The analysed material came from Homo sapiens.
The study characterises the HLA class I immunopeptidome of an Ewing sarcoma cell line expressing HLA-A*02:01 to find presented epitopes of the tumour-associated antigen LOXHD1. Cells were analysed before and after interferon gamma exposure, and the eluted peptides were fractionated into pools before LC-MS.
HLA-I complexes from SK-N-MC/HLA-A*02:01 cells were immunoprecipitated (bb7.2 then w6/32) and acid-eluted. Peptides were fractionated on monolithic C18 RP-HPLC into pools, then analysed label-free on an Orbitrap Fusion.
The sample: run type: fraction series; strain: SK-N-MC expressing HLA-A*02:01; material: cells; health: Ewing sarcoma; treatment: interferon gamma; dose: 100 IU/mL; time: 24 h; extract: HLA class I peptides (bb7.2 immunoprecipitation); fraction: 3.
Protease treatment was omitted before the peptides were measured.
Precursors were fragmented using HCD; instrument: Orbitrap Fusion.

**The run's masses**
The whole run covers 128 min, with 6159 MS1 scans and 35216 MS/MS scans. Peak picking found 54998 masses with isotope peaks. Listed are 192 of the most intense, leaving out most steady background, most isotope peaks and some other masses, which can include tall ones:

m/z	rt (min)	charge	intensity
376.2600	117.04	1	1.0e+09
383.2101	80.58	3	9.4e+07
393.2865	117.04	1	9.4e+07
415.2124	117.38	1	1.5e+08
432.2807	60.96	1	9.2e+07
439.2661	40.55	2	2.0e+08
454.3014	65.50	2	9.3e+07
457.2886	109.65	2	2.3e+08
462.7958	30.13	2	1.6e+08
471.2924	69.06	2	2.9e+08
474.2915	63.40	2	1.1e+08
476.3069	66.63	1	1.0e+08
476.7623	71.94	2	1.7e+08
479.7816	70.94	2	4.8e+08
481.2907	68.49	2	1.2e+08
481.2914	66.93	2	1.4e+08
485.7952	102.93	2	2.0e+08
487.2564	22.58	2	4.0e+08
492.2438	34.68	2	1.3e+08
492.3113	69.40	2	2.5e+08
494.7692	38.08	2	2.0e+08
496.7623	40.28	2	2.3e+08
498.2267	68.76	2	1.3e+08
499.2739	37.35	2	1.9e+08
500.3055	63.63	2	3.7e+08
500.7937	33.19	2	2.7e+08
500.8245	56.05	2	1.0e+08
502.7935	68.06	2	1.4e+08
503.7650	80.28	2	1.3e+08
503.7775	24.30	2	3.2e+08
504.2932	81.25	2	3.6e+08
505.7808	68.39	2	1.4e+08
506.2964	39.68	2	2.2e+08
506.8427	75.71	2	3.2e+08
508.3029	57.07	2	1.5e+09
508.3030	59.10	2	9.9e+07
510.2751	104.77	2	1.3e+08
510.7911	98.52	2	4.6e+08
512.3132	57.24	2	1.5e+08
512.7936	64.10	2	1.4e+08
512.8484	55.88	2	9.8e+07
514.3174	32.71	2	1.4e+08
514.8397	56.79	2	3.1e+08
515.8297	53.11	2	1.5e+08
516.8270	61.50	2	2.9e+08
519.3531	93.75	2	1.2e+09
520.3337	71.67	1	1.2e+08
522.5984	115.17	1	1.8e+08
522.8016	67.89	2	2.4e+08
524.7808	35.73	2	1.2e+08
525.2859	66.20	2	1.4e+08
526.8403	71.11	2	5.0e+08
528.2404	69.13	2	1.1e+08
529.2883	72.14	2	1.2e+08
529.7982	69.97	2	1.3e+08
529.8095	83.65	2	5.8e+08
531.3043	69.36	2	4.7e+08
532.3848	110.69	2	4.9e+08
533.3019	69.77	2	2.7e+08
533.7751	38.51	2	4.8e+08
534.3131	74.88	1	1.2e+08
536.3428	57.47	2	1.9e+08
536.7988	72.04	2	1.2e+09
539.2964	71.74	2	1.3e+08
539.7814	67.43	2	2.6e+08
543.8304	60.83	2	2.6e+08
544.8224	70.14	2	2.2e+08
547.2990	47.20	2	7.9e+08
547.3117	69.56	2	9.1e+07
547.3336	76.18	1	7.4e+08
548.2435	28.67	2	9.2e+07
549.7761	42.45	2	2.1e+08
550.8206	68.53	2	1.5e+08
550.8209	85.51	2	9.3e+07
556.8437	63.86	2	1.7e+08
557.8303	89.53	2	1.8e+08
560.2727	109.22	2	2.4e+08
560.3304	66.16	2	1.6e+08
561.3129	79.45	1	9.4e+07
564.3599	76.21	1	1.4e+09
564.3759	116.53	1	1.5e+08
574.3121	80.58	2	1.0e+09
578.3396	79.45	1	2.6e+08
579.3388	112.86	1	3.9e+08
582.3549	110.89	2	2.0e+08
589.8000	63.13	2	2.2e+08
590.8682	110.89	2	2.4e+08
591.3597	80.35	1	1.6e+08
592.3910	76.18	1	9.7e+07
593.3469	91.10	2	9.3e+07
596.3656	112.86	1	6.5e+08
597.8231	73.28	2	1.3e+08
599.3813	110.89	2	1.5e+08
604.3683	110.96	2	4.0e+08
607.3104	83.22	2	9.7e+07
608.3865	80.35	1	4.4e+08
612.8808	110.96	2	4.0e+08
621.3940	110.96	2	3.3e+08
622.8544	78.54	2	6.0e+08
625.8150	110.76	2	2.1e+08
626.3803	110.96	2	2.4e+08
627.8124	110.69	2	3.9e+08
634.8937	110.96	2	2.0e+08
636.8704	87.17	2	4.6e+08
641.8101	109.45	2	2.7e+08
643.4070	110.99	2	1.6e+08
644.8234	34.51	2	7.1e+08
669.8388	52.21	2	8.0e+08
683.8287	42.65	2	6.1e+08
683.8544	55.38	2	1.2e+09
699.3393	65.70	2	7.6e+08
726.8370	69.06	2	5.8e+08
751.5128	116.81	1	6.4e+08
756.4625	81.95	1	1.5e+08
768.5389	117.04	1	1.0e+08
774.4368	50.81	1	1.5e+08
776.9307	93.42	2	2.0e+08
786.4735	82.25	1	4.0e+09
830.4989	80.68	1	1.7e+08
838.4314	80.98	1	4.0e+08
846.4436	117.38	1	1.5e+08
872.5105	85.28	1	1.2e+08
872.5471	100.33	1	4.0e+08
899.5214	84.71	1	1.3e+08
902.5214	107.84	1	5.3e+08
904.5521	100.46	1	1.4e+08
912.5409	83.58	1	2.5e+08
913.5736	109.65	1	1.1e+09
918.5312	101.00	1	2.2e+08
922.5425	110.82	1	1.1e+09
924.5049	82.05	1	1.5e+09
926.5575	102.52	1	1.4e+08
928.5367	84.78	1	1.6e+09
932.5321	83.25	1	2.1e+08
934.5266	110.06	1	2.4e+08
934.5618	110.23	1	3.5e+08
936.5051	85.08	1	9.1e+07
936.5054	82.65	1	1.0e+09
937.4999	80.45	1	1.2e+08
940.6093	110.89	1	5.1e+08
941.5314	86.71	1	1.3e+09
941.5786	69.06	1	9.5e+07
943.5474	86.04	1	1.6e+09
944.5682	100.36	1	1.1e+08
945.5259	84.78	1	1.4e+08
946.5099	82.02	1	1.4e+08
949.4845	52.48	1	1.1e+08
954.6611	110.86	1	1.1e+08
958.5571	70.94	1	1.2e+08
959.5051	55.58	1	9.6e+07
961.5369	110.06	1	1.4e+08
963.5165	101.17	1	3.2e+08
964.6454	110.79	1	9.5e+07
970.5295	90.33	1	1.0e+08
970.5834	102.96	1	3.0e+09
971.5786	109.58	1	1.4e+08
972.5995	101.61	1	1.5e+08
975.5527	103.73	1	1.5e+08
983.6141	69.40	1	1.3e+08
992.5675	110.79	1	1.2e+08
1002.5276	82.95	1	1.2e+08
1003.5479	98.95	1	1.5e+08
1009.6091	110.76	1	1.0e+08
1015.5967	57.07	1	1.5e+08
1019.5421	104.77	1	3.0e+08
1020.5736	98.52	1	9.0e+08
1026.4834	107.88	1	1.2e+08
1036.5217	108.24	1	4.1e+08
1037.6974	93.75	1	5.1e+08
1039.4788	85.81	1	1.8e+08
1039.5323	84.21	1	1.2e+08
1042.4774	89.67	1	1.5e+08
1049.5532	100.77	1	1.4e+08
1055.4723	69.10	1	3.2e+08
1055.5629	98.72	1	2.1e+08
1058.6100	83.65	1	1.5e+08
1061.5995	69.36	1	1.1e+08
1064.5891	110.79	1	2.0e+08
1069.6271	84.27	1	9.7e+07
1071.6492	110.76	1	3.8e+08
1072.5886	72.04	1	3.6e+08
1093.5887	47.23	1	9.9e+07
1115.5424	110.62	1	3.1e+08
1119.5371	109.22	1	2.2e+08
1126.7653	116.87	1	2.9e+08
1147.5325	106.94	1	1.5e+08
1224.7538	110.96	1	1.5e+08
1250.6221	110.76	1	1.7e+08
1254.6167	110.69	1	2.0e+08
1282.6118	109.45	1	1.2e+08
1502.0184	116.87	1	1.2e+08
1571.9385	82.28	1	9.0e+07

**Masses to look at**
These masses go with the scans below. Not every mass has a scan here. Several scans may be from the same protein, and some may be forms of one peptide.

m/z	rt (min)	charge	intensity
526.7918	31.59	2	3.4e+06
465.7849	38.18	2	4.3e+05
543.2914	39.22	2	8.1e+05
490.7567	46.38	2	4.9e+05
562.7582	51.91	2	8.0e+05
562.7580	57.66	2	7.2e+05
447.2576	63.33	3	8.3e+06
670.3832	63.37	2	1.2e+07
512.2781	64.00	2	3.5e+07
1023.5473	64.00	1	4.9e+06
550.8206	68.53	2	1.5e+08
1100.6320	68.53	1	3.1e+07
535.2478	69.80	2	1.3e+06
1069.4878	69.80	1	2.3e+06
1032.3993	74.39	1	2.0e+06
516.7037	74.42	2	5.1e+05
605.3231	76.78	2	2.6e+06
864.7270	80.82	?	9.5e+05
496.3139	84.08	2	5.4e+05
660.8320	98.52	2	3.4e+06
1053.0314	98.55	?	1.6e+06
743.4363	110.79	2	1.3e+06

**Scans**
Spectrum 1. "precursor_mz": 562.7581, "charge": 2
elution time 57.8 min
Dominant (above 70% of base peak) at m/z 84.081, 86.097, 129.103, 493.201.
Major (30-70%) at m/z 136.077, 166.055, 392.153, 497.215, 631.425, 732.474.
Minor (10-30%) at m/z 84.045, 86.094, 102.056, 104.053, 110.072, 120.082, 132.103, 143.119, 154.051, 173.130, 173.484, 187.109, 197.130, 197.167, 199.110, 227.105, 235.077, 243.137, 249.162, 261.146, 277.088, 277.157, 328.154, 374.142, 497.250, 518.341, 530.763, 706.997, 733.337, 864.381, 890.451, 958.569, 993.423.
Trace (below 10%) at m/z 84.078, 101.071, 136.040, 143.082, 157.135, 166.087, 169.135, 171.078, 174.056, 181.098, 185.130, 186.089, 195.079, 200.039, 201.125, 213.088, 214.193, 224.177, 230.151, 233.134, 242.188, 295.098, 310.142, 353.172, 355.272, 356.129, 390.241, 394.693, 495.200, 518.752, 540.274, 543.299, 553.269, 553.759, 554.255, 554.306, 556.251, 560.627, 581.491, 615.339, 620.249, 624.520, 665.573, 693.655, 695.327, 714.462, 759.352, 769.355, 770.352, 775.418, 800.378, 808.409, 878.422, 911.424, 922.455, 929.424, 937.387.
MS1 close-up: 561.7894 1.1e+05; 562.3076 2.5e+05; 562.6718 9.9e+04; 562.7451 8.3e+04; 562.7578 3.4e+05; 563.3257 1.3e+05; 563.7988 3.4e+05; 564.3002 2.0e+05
Peaks accounted for: y1 at 132.103; y2 at 261.146; y6 at 775.418; y7 at 890.451; b2 at 235.077; b5 at 620.249; b6 at 733.337; b7 at 864.381; b8 at 993.423; b8++ at 497.215; y2-H2O at 243.137; b2-CH4SO at 171.078; b5-CH4SO at 556.251; b7-CH4SO at 800.378; b8-CH4SO at 929.424; prec-CH4SO++ at 530.763; prec-H2O++ at 553.759; prec-NH3++ at 554.255; immonium E-H2O at 84.045; immonium L/I at 86.097; immonium E at 102.056; immonium M at 104.053
Peptide candidates: {"SM[Oxidation]DNRLMEL": "firm"}
Protein: eIF5-mimic protein 2 (BZW1, Q7L1Q6)
Probably co-isolated: KILYITPEM[Oxidation] [z=2] - y1 at 166.055; b2 at 242.188; y2 at 295.098; b3 at 355.272; y3 at 392.153; y4 at 493.201; b4 at 518.341; b5 at 631.425; b6 at 732.474; y6 at 769.355; b8 at 958.569

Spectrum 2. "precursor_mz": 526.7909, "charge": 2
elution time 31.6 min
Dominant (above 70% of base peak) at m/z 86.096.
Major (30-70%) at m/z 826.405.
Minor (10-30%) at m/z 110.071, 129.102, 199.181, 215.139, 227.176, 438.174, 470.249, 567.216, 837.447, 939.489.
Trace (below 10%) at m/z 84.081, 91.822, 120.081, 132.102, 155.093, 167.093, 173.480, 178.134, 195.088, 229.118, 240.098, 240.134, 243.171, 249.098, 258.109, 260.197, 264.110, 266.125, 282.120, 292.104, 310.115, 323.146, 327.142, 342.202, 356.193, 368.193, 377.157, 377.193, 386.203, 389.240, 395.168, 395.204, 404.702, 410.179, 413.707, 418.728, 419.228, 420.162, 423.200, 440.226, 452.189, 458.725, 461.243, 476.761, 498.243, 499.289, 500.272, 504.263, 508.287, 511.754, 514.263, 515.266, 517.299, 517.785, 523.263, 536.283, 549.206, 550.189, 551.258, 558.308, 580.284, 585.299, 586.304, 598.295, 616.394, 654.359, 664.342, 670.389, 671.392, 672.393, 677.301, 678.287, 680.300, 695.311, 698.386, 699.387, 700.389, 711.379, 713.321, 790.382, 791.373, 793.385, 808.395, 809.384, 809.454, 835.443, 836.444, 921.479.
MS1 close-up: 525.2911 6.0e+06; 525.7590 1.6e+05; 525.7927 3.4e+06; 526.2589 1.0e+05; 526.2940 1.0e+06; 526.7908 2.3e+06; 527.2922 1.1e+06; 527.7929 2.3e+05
Peaks accounted for: y1 at 132.102; y2 at 260.197; y3 at 389.240; y4 at 517.299; y5 at 654.359; y6 at 711.379; y6++ at 356.193; y7 at 826.405; y7++ at 413.707; y8 at 939.489; y8++ at 470.249; b2 at 227.176; b3 at 342.202; b5 at 536.283; b6 at 664.342; b7 at 793.385; b8 at 921.479; b8++ at 461.243; y2-NH3 at 243.171; y4-H2O at 499.289; y4-NH3 at 500.272; y7-H2O at 808.395; y7-NH3 at 809.384; y7-H2O++ at 404.702; a2 at 199.181; a5 at 508.287; prec-H2O++ at 517.785; internal GH-CO at 167.093; internal GH at 195.088; internal LD at 229.118; internal QE-H2O at 240.098; internal QE at 258.109; internal HQ at 266.125; internal DGH at 310.115; internal GHQ at 323.146; internal QEK-H2O at 368.193; internal HQE-H2O at 377.157; internal QEK at 386.203; internal HQE at 395.168; internal LDGH at 423.200; internal DGHQ at 438.174; internal GHQE at 452.189; internal HQEK at 523.263; immonium K-NH3 at 84.081; immonium L/I at 86.096; immonium H at 110.071
Peptide candidates: {"ILDGHQEKI": "firm"}
Protein: DNA topoisomerase I, mitochondrial (TOP1MT, Q969P6)

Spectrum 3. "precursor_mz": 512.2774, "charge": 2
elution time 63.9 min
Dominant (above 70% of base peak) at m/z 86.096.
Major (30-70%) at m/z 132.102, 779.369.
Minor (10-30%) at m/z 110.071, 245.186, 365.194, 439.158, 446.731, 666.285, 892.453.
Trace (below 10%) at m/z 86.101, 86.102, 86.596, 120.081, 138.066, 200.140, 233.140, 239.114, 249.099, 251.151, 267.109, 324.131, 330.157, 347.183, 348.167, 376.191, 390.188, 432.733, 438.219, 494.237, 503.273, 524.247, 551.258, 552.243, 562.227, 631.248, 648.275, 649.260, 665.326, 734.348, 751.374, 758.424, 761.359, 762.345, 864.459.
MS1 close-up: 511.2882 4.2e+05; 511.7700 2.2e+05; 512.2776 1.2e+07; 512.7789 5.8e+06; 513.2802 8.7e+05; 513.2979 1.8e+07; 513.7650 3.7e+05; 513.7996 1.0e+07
Peaks accounted for: y1 at 132.102; y2 at 245.186; b3 at 365.194; b4 at 494.237; b5 at 551.258; b6 at 666.285; b7 at 779.369; b7++ at 390.188; b8 at 892.453; b8++ at 446.731; b3-H2O at 347.183; b3-NH3 at 348.167; b6-H2O at 648.275; b6-NH3 at 649.260; b7-H2O at 761.359; b7-NH3 at 762.345; b8-NH3++ at 438.219; a2 at 200.140; a7 at 751.374; a8 at 864.459; prec-H2O++ at 503.273; internal HE-CO at 239.114; internal HE-H2O at 249.099; internal LH at 251.151; internal HE at 267.109; internal HEG at 324.131; internal HEGD at 439.158; immonium L/I at 86.096; immonium H at 110.071
Peptide candidates: {"NLHEGDIIL": "firm"}
Protein: Tight junction protein 2 (TJP2, Q9UDY2)

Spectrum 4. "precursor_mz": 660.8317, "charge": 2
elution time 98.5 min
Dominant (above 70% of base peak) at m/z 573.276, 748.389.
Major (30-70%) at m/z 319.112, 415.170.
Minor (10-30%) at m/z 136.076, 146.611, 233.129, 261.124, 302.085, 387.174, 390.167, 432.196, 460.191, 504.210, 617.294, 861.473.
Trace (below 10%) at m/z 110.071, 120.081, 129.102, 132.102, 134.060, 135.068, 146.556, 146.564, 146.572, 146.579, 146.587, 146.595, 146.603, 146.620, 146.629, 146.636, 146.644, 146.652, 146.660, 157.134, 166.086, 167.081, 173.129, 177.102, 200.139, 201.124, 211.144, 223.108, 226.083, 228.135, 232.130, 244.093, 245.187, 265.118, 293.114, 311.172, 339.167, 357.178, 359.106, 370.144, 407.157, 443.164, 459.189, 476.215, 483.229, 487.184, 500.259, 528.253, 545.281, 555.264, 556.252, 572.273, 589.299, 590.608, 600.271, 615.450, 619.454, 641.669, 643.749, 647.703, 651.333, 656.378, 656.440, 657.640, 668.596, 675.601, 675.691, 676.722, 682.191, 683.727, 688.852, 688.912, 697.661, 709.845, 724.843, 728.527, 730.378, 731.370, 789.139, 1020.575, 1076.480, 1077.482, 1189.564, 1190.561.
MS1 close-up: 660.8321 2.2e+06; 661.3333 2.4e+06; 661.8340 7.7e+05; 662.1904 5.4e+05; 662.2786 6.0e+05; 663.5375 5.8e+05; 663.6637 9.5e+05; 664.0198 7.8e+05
Peaks accounted for: nothing assigned
Peptide candidates: unassigned

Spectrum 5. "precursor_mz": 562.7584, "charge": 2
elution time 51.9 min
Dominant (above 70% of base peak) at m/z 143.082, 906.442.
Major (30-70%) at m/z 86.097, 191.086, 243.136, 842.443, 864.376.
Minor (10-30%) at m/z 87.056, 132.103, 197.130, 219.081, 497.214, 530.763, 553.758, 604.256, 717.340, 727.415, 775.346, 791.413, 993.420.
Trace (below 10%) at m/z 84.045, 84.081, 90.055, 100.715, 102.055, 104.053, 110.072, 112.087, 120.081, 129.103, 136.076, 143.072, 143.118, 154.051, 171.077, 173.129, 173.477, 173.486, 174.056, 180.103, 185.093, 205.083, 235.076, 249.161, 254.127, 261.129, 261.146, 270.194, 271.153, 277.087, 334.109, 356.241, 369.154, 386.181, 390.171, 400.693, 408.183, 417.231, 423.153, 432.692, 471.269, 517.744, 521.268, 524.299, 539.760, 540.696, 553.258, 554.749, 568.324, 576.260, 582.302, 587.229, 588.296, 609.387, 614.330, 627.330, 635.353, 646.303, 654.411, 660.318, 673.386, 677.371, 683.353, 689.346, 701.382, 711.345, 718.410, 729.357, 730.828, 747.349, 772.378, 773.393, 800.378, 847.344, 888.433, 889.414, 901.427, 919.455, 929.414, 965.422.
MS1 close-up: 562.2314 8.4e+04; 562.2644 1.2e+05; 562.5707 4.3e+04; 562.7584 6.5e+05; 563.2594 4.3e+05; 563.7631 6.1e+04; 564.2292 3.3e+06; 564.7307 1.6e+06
Same precursor as scan 1, but 6 min earlier. A modification may sit on another residue here, which would move the fragments between the two sites. Recurring here: scan 1's b7, b8, b8++, y1 and y2.
Peaks accounted for: y1 at 132.103; y2 at 261.146; y3 at 408.183; y4 at 521.268; y5 at 677.371; y6 at 791.413; y7 at 906.442; b2 at 219.081; b3 at 334.109; b5 at 604.256; b6 at 717.340; b7 at 864.376; b7++ at 432.692; b8 at 993.420; b8++ at 497.214; y2-H2O at 243.136; y3-H2O at 390.171; y6-CH4SO at 727.415; y7-CH4SO at 842.443; y7-H2O at 888.433; y7-NH3 at 889.414; b5-NH3 at 587.229; b7-CH4SO at 800.378; b7-NH3 at 847.344; a2 at 191.086; a5 at 576.260; a6 at 689.346; a8 at 965.422; prec-CH4SO++ at 530.763; prec-H2O++ at 553.758; internal LM[Oxidation] at 261.129; internal RL at 270.194; internal NR at 271.153; internal M[Oxidation]E at 277.087; internal DNR at 386.181; internal RLM[Oxidation] at 417.231; immonium E-H2O at 84.045; immonium L/I at 86.097; immonium N at 87.056; immonium E at 102.055; immonium M at 104.053; immonium R-NH3 at 112.087
Peptide candidates: {"SMDNRLM[Oxidation]EL": "firm"}
Protein: eIF5-mimic protein 2 (BZW1, Q7L1Q6)

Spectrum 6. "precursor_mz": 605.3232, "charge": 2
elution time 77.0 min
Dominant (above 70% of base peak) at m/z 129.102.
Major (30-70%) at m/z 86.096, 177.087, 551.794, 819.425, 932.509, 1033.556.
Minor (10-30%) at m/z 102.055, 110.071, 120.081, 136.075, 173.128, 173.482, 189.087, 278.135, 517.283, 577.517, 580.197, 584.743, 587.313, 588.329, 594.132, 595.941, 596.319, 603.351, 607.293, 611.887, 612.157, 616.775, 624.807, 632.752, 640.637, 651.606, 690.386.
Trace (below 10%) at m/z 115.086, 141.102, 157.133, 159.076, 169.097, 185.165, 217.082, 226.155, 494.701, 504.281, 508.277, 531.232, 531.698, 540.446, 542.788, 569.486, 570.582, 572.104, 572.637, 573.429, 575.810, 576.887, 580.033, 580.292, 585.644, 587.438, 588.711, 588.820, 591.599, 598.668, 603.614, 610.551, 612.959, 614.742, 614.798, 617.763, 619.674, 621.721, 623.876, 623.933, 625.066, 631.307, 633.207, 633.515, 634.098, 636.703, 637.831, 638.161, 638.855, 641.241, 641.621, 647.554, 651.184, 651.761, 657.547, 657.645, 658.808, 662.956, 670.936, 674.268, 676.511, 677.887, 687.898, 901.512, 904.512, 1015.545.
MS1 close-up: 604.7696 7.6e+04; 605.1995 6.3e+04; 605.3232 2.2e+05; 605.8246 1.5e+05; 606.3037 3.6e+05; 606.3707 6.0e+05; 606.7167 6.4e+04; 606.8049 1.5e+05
Peaks accounted for: y2 at 177.087; y3 at 278.135; y6 at 607.293; b4 at 504.281; b5 at 603.351; b6 at 690.386; b7 at 819.425; b8 at 932.509; b9 at 1033.556; b9++ at 517.283; y2-H2O at 159.076; b9-H2O at 1015.545; b9-H2O++ at 508.277; b10-H2O++ at 551.794; a8 at 904.512; prec-H2O++ at 596.319; immonium L/I at 86.096; immonium E at 102.055; immonium F at 120.081
Peptide candidates: {"KLFDVSEITSA": "firm"}
Protein: La-related protein 1B (LARP1B, Q659C4)

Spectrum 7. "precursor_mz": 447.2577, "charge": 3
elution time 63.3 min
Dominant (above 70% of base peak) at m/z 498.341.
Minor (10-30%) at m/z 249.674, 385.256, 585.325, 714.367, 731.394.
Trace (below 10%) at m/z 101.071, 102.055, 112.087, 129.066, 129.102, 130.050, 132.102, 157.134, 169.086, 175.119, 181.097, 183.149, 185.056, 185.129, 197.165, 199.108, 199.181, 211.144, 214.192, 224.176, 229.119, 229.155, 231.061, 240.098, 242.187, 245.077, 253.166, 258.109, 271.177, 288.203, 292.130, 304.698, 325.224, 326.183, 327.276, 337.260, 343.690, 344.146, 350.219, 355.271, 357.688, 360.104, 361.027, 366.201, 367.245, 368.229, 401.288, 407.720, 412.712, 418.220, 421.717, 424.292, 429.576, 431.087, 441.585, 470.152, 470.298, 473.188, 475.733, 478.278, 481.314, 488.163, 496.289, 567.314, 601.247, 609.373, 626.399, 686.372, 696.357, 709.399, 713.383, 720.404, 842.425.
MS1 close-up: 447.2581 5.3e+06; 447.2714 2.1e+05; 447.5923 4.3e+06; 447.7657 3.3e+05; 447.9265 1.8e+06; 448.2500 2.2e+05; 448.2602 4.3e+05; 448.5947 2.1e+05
Peaks accounted for: y1 at 132.102; y2 at 288.203; y3 at 401.288; y4 at 498.341; y4++ at 249.674; y5 at 626.399; b2 at 242.187; b3 at 355.271; b4 at 470.298; b5 at 585.325; b6 at 714.367; b6++ at 357.688; b7 at 842.425; b7++ at 421.717; y2-NH3 at 271.177; y4-NH3 at 481.314; y5-NH3 at 609.373; b2-H2O at 224.176; b3-H2O at 337.260; b5-H2O at 567.314; b6-H2O at 696.357; b7-H2O++ at 412.712; a2 at 214.192; a3 at 327.276; a6 at 686.372; prec-NH3+++ at 441.585; internal PL-CO at 183.149; internal PL at 211.144; internal LD at 229.119; internal DD at 231.061; internal EQ-H2O at 240.098; internal DE at 245.077; internal EQ at 258.109; internal LDD at 344.146; internal DDE at 360.104; internal PLR at 367.245; internal LDDE at 473.188; internal DDEQ at 488.163; immonium Q at 101.071; immonium E at 102.055; immonium R-NH3 at 112.087
Peptide candidates: {"KLLDDEQPLRL": "firm"}
Protein: Ras association domain-containing protein 1 (RASSF1, Q9NS23)

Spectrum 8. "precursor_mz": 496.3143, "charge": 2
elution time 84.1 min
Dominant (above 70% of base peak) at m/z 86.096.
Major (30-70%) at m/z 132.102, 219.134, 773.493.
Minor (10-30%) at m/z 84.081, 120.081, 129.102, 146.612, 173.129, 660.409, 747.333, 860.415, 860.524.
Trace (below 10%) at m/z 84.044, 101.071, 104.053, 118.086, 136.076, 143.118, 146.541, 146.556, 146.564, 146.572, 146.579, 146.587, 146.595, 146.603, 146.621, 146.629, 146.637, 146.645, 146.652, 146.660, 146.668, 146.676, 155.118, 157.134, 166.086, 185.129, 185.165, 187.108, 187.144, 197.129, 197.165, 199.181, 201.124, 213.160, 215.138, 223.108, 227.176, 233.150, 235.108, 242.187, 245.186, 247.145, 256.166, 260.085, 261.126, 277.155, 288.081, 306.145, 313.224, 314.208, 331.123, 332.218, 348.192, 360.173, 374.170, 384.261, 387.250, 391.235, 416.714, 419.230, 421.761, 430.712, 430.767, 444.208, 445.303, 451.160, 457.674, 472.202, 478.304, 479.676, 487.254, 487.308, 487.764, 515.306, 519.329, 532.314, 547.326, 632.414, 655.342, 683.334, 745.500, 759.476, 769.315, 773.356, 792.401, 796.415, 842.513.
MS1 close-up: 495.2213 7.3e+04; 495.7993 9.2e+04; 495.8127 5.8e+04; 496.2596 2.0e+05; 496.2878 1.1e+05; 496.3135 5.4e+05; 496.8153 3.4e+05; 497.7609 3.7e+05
Peaks accounted for: y1 at 132.102; y2 at 219.134; y3 at 332.218; y4 at 445.303; b2 at 242.187; b3 at 313.224; b4 at 384.261; b5 at 547.326; b6 at 660.409; b7 at 773.493; b7++ at 387.250; b8 at 860.524; b8++ at 430.767; y2-H2O at 201.124; y3-H2O at 314.208; b8-H2O at 842.513; b8-H2O++ at 421.761; a5 at 519.329; a6 at 632.414; a7 at 745.500; prec-H2O++ at 487.308; internal LA-CO at 157.134; internal LA at 185.129; internal LI-CO at 199.181; internal LI at 227.176; internal AY at 235.108; internal LAA at 256.166; internal YL at 277.155; internal AAY at 306.145; internal AYL at 348.192; internal LAAY at 419.230; immonium K-NH3 at 84.081; immonium L/I at 86.096; immonium Y at 136.076
Peptide candidates: {"KLAAYLISL": "firm"}
Protein: Zinc finger protein 653 (ZNF653, Q96CK0)

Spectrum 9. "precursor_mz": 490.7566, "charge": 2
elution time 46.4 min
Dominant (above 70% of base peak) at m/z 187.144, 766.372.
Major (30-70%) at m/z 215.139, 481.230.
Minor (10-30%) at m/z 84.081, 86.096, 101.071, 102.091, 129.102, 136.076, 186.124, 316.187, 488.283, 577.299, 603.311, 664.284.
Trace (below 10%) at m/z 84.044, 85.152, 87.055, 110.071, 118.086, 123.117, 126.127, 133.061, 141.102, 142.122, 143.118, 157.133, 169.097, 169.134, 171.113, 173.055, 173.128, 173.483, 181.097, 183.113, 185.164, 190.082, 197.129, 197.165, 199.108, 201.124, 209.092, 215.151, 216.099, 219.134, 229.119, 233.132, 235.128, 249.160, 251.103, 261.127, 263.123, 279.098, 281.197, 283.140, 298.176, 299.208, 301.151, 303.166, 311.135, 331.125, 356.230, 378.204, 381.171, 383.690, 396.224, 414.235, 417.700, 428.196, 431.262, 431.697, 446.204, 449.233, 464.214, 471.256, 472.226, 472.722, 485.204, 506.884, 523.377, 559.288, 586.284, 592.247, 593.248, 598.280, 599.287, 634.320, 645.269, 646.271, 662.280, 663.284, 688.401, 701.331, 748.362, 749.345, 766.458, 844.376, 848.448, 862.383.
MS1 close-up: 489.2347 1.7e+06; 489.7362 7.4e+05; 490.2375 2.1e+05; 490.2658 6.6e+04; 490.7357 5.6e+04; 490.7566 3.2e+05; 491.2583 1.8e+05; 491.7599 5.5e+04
Peaks accounted for: y1 at 133.061; y2 at 190.082; y3 at 303.166; y4 at 431.262; y5 at 488.283; y6 at 603.311; y7 at 766.372; y7++ at 383.690; b2 at 215.139; b3 at 378.204; b8 at 848.448; y2-NH3 at 173.055; y4-NH3 at 414.235; y5-NH3 at 471.256; y6-NH3 at 586.284; y7-H2O at 748.362; y7-NH3 at 749.345; b2-H2O at 197.129; a2 at 187.144; internal LG-CO at 143.118; internal LG at 171.113; internal GK at 186.124; internal YD-CO at 251.103; internal YD at 279.098; internal GKL at 299.208; internal DGK at 301.151; internal GKLG at 356.230; internal YDGK at 464.214; immonium K-NH3 at 84.081; immonium L/I at 86.096; immonium N at 87.055; immonium Y at 136.076
Peptide candidates: {"TLYDGKLGN": "firm"}
Protein: Tight junction protein 2 (TJP2, Q9UDY2)

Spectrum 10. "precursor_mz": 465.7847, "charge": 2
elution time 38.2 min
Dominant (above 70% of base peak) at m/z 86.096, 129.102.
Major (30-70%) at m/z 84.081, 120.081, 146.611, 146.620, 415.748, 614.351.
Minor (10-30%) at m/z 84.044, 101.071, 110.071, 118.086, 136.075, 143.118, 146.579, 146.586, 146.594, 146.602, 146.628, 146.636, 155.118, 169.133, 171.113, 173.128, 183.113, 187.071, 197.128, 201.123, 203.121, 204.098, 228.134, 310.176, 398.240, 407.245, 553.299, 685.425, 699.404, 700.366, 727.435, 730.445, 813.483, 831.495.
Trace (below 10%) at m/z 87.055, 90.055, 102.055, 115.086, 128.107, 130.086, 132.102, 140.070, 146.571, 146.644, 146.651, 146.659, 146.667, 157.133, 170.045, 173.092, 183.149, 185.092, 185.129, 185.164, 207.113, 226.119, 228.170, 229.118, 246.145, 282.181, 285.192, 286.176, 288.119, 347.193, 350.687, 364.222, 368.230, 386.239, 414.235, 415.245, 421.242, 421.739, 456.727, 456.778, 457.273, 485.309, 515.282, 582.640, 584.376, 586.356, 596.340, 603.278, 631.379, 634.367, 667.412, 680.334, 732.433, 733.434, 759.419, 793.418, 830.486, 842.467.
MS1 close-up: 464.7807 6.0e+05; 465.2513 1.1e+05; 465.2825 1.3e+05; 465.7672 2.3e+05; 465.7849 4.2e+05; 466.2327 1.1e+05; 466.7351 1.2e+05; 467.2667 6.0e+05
Peaks accounted for: y1 at 118.086; y2 at 246.145; y3 at 347.193; y6 at 631.379; y7 at 730.445; y8 at 831.495; b2 at 201.123; b5 at 485.309; b6 at 584.376; b7 at 685.425; b8 at 813.483; b8++ at 407.245; y2-H2O at 228.134; y2-NH3 at 229.118; y6-NH3 at 614.351; b2-H2O at 183.113; b3-H2O at 282.181; b7-H2O at 667.412; b8-H2O++ at 398.240; a2 at 173.128; prec-H2O++ at 456.778; prec-NH3++ at 457.273; immonium Q-NH3 at 84.044; immonium K-NH3 at 84.081; immonium Q at 101.071
Peptide candidates: {"VTVKGVTQV": "firm"}
Protein: mRNA-capping enzyme (RNGTT, O60942)

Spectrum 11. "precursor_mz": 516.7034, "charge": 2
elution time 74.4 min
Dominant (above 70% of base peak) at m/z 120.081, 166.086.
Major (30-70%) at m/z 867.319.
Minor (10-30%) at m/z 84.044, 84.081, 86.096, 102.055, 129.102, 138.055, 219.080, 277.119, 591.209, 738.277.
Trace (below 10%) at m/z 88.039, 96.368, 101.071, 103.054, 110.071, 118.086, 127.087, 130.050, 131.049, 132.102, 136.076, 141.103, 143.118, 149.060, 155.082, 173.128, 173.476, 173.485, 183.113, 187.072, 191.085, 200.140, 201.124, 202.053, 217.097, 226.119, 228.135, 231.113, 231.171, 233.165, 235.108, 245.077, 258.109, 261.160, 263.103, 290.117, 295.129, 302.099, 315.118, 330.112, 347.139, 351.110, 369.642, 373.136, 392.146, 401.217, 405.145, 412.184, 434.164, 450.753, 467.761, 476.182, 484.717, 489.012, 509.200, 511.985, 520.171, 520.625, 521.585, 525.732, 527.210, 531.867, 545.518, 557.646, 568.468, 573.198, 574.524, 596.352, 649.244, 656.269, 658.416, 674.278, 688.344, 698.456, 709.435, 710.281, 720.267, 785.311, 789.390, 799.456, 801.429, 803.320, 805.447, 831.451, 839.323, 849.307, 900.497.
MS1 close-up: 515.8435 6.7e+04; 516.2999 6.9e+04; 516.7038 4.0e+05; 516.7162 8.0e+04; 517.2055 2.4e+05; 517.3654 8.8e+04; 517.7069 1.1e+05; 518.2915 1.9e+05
Peaks accounted for: y1 at 166.086; y2 at 295.129; b2 at 219.080; b3 at 290.117; b4 at 347.139; b5 at 476.182; b6 at 591.209; b7 at 738.277; b8 at 867.319; y2-H2O at 277.119; b2-CH4SO at 155.082; b3-CH4SO at 226.119; b5-CH4SO at 412.184; b6-CH4SO at 527.210; b6-H2O at 573.198; b7-CH4SO at 674.278; b7-H2O at 720.267; b8-CH4SO at 803.320; b8-H2O at 849.307; a2 at 191.085; a7 at 710.281; a8 at 839.323; internal GE at 187.072; internal DF-CO at 235.108; internal ED at 245.077; internal AGE at 258.109; internal DF at 263.103; internal GED at 302.099; internal AGED at 373.136; internal EDF at 392.146; internal M[Oxidation]AGE at 405.145; immonium E-H2O at 84.044; immonium D at 88.039; immonium E at 102.055; immonium F at 120.081
Peptide candidates: {"AM[Oxidation]AGEDFEF": "firm"}
Protein: DNA topoisomerase I, mitochondrial (TOP1MT, Q969P6)

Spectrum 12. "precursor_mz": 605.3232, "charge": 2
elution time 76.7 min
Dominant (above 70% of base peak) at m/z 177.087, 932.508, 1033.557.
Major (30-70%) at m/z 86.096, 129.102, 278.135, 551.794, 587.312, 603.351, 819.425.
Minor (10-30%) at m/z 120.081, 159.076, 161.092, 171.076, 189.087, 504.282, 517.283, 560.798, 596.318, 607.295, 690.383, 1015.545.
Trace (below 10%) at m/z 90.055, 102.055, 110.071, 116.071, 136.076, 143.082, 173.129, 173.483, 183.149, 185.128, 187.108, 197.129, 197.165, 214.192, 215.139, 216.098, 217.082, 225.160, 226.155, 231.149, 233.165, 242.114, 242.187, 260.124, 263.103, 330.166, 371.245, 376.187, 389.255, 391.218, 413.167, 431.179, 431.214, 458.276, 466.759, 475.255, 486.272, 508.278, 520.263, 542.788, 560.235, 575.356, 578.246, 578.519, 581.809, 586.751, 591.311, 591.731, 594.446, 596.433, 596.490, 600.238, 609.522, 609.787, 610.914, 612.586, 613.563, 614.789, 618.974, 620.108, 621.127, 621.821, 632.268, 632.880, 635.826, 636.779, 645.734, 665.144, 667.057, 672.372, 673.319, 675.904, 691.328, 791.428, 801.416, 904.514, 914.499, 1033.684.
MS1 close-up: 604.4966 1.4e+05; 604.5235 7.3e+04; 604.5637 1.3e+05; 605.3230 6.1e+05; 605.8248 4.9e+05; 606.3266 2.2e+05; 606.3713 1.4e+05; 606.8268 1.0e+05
The same precursor as scan 6 and at about the same time. Shared peaks include that scan's b6, b7, b8, b9, b9++, y2, y3 and y6.
Peaks accounted for: y1 at 90.055; y2 at 177.087; y3 at 278.135; y4 at 391.218; y5 at 520.263; y6 at 607.295; b2 at 242.187; b3 at 389.255; b4 at 504.282; b5 at 603.351; b6 at 690.383; b7 at 819.425; b8 at 932.508; b8++ at 466.759; b9 at 1033.557; b9++ at 517.283; b10++ at 560.798; y2-H2O at 159.076; y3-H2O at 260.124; b2-NH3 at 225.160; b3-H2O at 371.245; b4-H2O at 486.272; b6-H2O at 672.372; b7-H2O at 801.416; b8-H2O at 914.499; b9-H2O at 1015.545; b9-H2O++ at 508.278; b10-H2O++ at 551.794; a2 at 214.192; a5 at 575.356; a7 at 791.428; a8 at 904.514; prec-H2O++ at 596.318; internal TS-CO at 161.092; internal TS-H2O at 171.076; internal VS at 187.108; internal TS at 189.087; internal IT-H2O at 197.129; internal IT at 215.139; internal SE at 217.082; internal FD at 263.103; internal SEI at 330.166; internal LFD at 376.187; internal DVSE at 431.179; internal SEIT at 431.214; internal LFDV at 475.255; immonium L/I at 86.096; immonium E at 102.055; immonium F at 120.081
Peptide candidates: {"KLFDVSEITSA": "firm"}
Protein: La-related protein 1B (LARP1B, Q659C4)

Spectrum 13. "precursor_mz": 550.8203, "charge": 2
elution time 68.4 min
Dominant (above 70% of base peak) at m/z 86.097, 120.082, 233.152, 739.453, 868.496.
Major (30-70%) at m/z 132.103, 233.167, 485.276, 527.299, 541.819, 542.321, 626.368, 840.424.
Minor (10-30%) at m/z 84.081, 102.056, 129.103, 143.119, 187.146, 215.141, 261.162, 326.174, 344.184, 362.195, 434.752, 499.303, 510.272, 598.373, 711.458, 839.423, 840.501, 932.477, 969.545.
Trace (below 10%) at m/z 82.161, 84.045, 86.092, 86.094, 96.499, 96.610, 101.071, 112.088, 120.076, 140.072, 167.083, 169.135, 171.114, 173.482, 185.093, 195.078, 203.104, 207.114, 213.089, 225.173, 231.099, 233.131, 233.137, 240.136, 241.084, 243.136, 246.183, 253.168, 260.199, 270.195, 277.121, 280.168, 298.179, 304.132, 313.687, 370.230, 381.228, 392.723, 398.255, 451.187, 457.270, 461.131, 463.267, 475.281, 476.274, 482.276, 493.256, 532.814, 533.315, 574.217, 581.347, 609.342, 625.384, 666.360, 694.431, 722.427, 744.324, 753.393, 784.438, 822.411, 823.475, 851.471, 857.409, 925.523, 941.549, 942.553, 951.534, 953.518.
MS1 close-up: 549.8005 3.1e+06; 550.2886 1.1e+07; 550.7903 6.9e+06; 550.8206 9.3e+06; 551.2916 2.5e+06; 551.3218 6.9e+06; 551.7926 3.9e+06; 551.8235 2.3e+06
Peaks accounted for: y1 at 132.103; y2 at 233.152; y3 at 362.195; y4 at 475.281; b2 at 270.195; b3 at 398.255; b4 at 527.299; b5 at 626.368; b5++ at 313.687; b6 at 739.453; b6++ at 370.230; b7 at 868.496; b7++ at 434.752; b8 at 969.545; b8++ at 485.276; y2-H2O at 215.141; y3-H2O at 344.184; y4-H2O at 457.270; b2-NH3 at 253.168; b3-NH3 at 381.228; b4-NH3 at 510.272; b5-NH3 at 609.342; b6-NH3 at 722.427; b7-NH3 at 851.471; b8-H2O at 951.534; b8-H2O++ at 476.274; a4 at 499.303; a5 at 598.373; a6 at 711.458; a7 at 840.501; a8 at 941.549; prec-H2O++ at 541.819; internal ET-CO at 203.104; internal ET-H2O at 213.089; internal ET at 231.099; internal IE at 243.136; immonium E-H2O at 84.045; immonium L/I at 86.097; immonium Q at 101.071; immonium E at 102.056; immonium R-NH3 at 112.088; prec-H2O++ iso1 at 542.321
Peptide candidates: {"RLQEVIETL": "firm"}
Protein: 26S proteasome non-ATPase regulatory subunit 12 (PSMD12, O00232)

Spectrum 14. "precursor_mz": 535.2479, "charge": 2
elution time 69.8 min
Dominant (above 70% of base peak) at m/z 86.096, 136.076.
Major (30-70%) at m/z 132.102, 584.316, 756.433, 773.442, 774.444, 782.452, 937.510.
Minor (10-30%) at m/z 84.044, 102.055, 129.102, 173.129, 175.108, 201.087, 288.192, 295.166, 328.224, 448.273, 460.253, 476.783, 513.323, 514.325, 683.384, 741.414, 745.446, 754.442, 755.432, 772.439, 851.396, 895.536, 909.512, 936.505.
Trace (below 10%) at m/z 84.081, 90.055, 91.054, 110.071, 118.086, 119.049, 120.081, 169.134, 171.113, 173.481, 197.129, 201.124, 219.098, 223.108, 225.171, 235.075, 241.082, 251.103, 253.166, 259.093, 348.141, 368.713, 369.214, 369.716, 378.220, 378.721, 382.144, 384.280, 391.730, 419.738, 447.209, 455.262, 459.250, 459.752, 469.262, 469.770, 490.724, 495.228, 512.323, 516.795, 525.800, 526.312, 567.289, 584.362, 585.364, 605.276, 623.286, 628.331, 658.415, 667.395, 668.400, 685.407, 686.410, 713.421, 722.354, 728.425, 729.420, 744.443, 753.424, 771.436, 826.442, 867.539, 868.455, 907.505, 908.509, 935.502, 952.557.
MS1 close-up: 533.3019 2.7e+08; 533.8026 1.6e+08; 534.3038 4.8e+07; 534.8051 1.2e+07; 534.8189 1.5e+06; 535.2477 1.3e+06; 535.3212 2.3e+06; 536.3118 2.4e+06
Peaks accounted for: y1 at 90.055; y2 at 219.098; y3 at 348.141; y4 at 447.209; b2 at 235.075; b3 at 382.144; b4 at 495.228; b6 at 623.286; b7 at 722.354; b8 at 851.396; y2-H2O at 201.087; b6-H2O at 605.276; immonium E-H2O at 84.044; immonium L/I at 86.096; immonium E at 102.055; immonium F at 120.081
Peptide candidates: {"SM[Oxidation]FLGAVEEA": "good"}
Protein: Alpha-aminoadipic semialdehyde dehydrogenase (ALDH7A1, P49419)

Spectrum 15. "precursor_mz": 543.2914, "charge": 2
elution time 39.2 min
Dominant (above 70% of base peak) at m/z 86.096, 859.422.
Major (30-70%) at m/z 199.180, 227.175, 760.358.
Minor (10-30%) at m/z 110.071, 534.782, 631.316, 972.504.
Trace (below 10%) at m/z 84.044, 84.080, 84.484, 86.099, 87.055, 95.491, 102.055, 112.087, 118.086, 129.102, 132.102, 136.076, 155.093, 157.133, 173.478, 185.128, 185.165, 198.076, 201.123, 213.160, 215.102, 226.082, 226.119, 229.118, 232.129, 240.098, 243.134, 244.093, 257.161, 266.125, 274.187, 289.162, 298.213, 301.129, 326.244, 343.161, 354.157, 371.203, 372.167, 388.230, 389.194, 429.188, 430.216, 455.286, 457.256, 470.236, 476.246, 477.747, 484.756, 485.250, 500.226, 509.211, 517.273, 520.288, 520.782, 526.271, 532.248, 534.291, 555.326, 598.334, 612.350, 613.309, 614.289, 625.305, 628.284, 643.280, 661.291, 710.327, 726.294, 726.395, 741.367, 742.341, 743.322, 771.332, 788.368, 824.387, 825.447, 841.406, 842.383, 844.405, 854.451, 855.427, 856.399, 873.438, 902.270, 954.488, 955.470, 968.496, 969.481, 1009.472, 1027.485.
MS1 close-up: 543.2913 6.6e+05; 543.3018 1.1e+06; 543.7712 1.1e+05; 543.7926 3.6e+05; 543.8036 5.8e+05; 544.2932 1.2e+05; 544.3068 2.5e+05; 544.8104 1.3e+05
Peaks accounted for: y1 at 118.086; y2 at 232.129; y5 at 625.305; y6 at 788.368; b2 at 227.175; b3 at 298.213; b5 at 598.334; b6 at 726.395; b7 at 854.451; b8 at 968.496; b8++ at 484.756; y2-NH3 at 215.102; y3-NH3 at 343.161; y4-H2O at 470.236; y7-NH3 at 842.383; y8-NH3 at 955.470; a2 at 199.180; prec-H2O++ at 534.291; prec-NH3++ at 534.782; internal LA-CO at 157.133; internal LA at 185.128; internal HQ at 266.125; internal YH at 301.129; internal AYH at 372.167; internal YHQ at 429.188; internal LAYH at 485.250; internal AYHQ at 500.226; immonium Q-NH3 at 84.044; immonium L/I at 86.096; immonium N at 87.055; immonium H at 110.071; immonium Y at 136.076
Peptide candidates: {"ILAYHQQNV": "firm"}
Protein: B-cell CLL/lymphoma 9-like protein (BCL9L, Q86UU0)
Probably co-isolated: ILVENENRV [z=2] - y2 at 274.187; b3 at 326.244; y3 at 388.230; b4 at 455.286; y4 at 517.273; y5 at 631.316; y6 at 760.358; y7 at 859.422

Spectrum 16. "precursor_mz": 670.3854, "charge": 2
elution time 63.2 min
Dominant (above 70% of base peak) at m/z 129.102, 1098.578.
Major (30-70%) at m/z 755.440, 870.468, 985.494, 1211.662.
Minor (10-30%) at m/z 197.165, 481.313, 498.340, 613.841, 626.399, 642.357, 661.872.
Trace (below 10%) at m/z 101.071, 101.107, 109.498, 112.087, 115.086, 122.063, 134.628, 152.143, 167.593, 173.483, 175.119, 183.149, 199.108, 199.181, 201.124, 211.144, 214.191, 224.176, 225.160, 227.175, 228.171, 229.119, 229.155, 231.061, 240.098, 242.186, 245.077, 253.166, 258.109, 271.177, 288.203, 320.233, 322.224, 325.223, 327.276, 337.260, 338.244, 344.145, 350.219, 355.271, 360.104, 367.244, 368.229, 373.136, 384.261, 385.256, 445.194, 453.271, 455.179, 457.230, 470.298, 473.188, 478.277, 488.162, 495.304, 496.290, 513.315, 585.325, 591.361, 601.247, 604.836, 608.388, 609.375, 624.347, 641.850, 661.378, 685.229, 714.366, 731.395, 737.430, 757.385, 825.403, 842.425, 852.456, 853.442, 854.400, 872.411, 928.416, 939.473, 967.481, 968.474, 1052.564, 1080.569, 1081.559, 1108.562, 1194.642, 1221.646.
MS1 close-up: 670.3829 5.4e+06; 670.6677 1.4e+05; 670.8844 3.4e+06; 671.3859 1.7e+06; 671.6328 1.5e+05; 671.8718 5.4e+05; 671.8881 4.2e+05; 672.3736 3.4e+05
Same neutral mass as scan 7, at another charge and at about the same time. The peaks in common include scan 7's b3, b4, b5, b6, b7, y2, y4 and y5.
Peaks accounted for: y2 at 288.203; y4 at 498.340; y5 at 626.399; y6 at 755.440; y7 at 870.468; y8 at 985.494; y9 at 1098.578; y10 at 1211.662; b2 at 242.186; b3 at 355.271; b4 at 470.298; b5 at 585.325; b6 at 714.366; b7 at 842.425; b8 at 939.473; b9 at 1052.564; b10++ at 604.836; y2-NH3 at 271.177; y3-NH3 at 384.261; y4-NH3 at 481.313; y5-NH3 at 609.375; y6-H2O at 737.430; y7-H2O at 852.456; y7-NH3 at 853.442; y8-H2O at 967.481; y8-NH3 at 968.474; y9-H2O at 1080.569; y9-NH3 at 1081.559; y10-NH3 at 1194.642; b2-H2O at 224.176; b2-NH3 at 225.160; b3-H2O at 337.260; b3-NH3 at 338.244; b4-NH3 at 453.271; b7-NH3 at 825.403; a1 at 101.107; a2 at 214.191; a3 at 327.276; prec-H2O++ at 661.378; prec-NH3++ at 661.872; internal PL-CO at 183.149; internal LL-CO at 199.181; internal LD-CO at 201.124; internal PL at 211.144; internal LL at 227.175; internal LD at 229.119; internal DD at 231.061; internal EQ-H2O at 240.098; internal DE at 245.077; internal EQ at 258.109; internal LDD at 344.145; internal DDE at 360.104; internal PLR at 367.244; internal DEQ at 373.136; internal LLDD at 457.230; internal LDDE at 473.188; internal DDEQ at 488.162; internal QPLR at 495.304; immonium Q at 101.071; immonium R-NH3 at 112.087
Peptide candidates: {"KLLDDEQPLRL": "firm"}
Protein: Ras association domain-containing protein 1 (RASSF1, Q9NS23)

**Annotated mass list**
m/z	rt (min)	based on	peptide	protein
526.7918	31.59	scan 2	ILDGHQEKI	TOP1MT
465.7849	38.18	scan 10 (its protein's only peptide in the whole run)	VTVKGVTQV	RNGTT (rests on one peptide)
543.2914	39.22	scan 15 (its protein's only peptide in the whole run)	ILAYHQQNV	BCL9L (rests on one peptide)
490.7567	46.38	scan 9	TLYDGKLGN	TJP2
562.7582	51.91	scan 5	SMDNRLM[Oxidation]EL	BZW1
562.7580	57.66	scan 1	SM[Oxidation]DNRLMEL	BZW1
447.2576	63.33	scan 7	KLLDDEQPLRL	RASSF1
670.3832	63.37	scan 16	KLLDDEQPLRL	RASSF1
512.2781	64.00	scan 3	NLHEGDIIL	TJP2
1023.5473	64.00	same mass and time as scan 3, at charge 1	NLHEGDIIL	TJP2
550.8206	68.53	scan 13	RLQEVIETL	PSMD12
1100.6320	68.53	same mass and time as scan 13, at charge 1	RLQEVIETL	PSMD12
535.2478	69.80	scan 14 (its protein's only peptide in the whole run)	SM[Oxidation]FLGAVEEA	ALDH7A1 (rests on one peptide)
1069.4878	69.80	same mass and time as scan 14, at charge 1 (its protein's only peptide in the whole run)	SM[Oxidation]FLGAVEEA	ALDH7A1 (rests on one peptide)
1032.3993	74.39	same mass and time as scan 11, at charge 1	AM[Oxidation]AGEDFEF	TOP1MT
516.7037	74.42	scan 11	AM[Oxidation]AGEDFEF	TOP1MT
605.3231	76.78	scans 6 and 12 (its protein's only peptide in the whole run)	KLFDVSEITSA	LARP1B (rests on one peptide)
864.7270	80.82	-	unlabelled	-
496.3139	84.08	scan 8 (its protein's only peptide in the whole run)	KLAAYLISL	ZNF653 (rests on one peptide)
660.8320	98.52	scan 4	unlabelled	-
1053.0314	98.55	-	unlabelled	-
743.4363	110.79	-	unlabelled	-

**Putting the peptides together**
- Scans 2 and 11: 2 peptides of DNA topoisomerase I, mitochondrial (TOP1MT, Q969P6). These scans cover residues 178-186 and 593-601 of its 601 residues.
- Scans 3 and 9: 2 peptides of Tight junction protein 2 (TJP2, Q9UDY2). These scans cover residues 343-351 and 636-644 of its 1190 residues.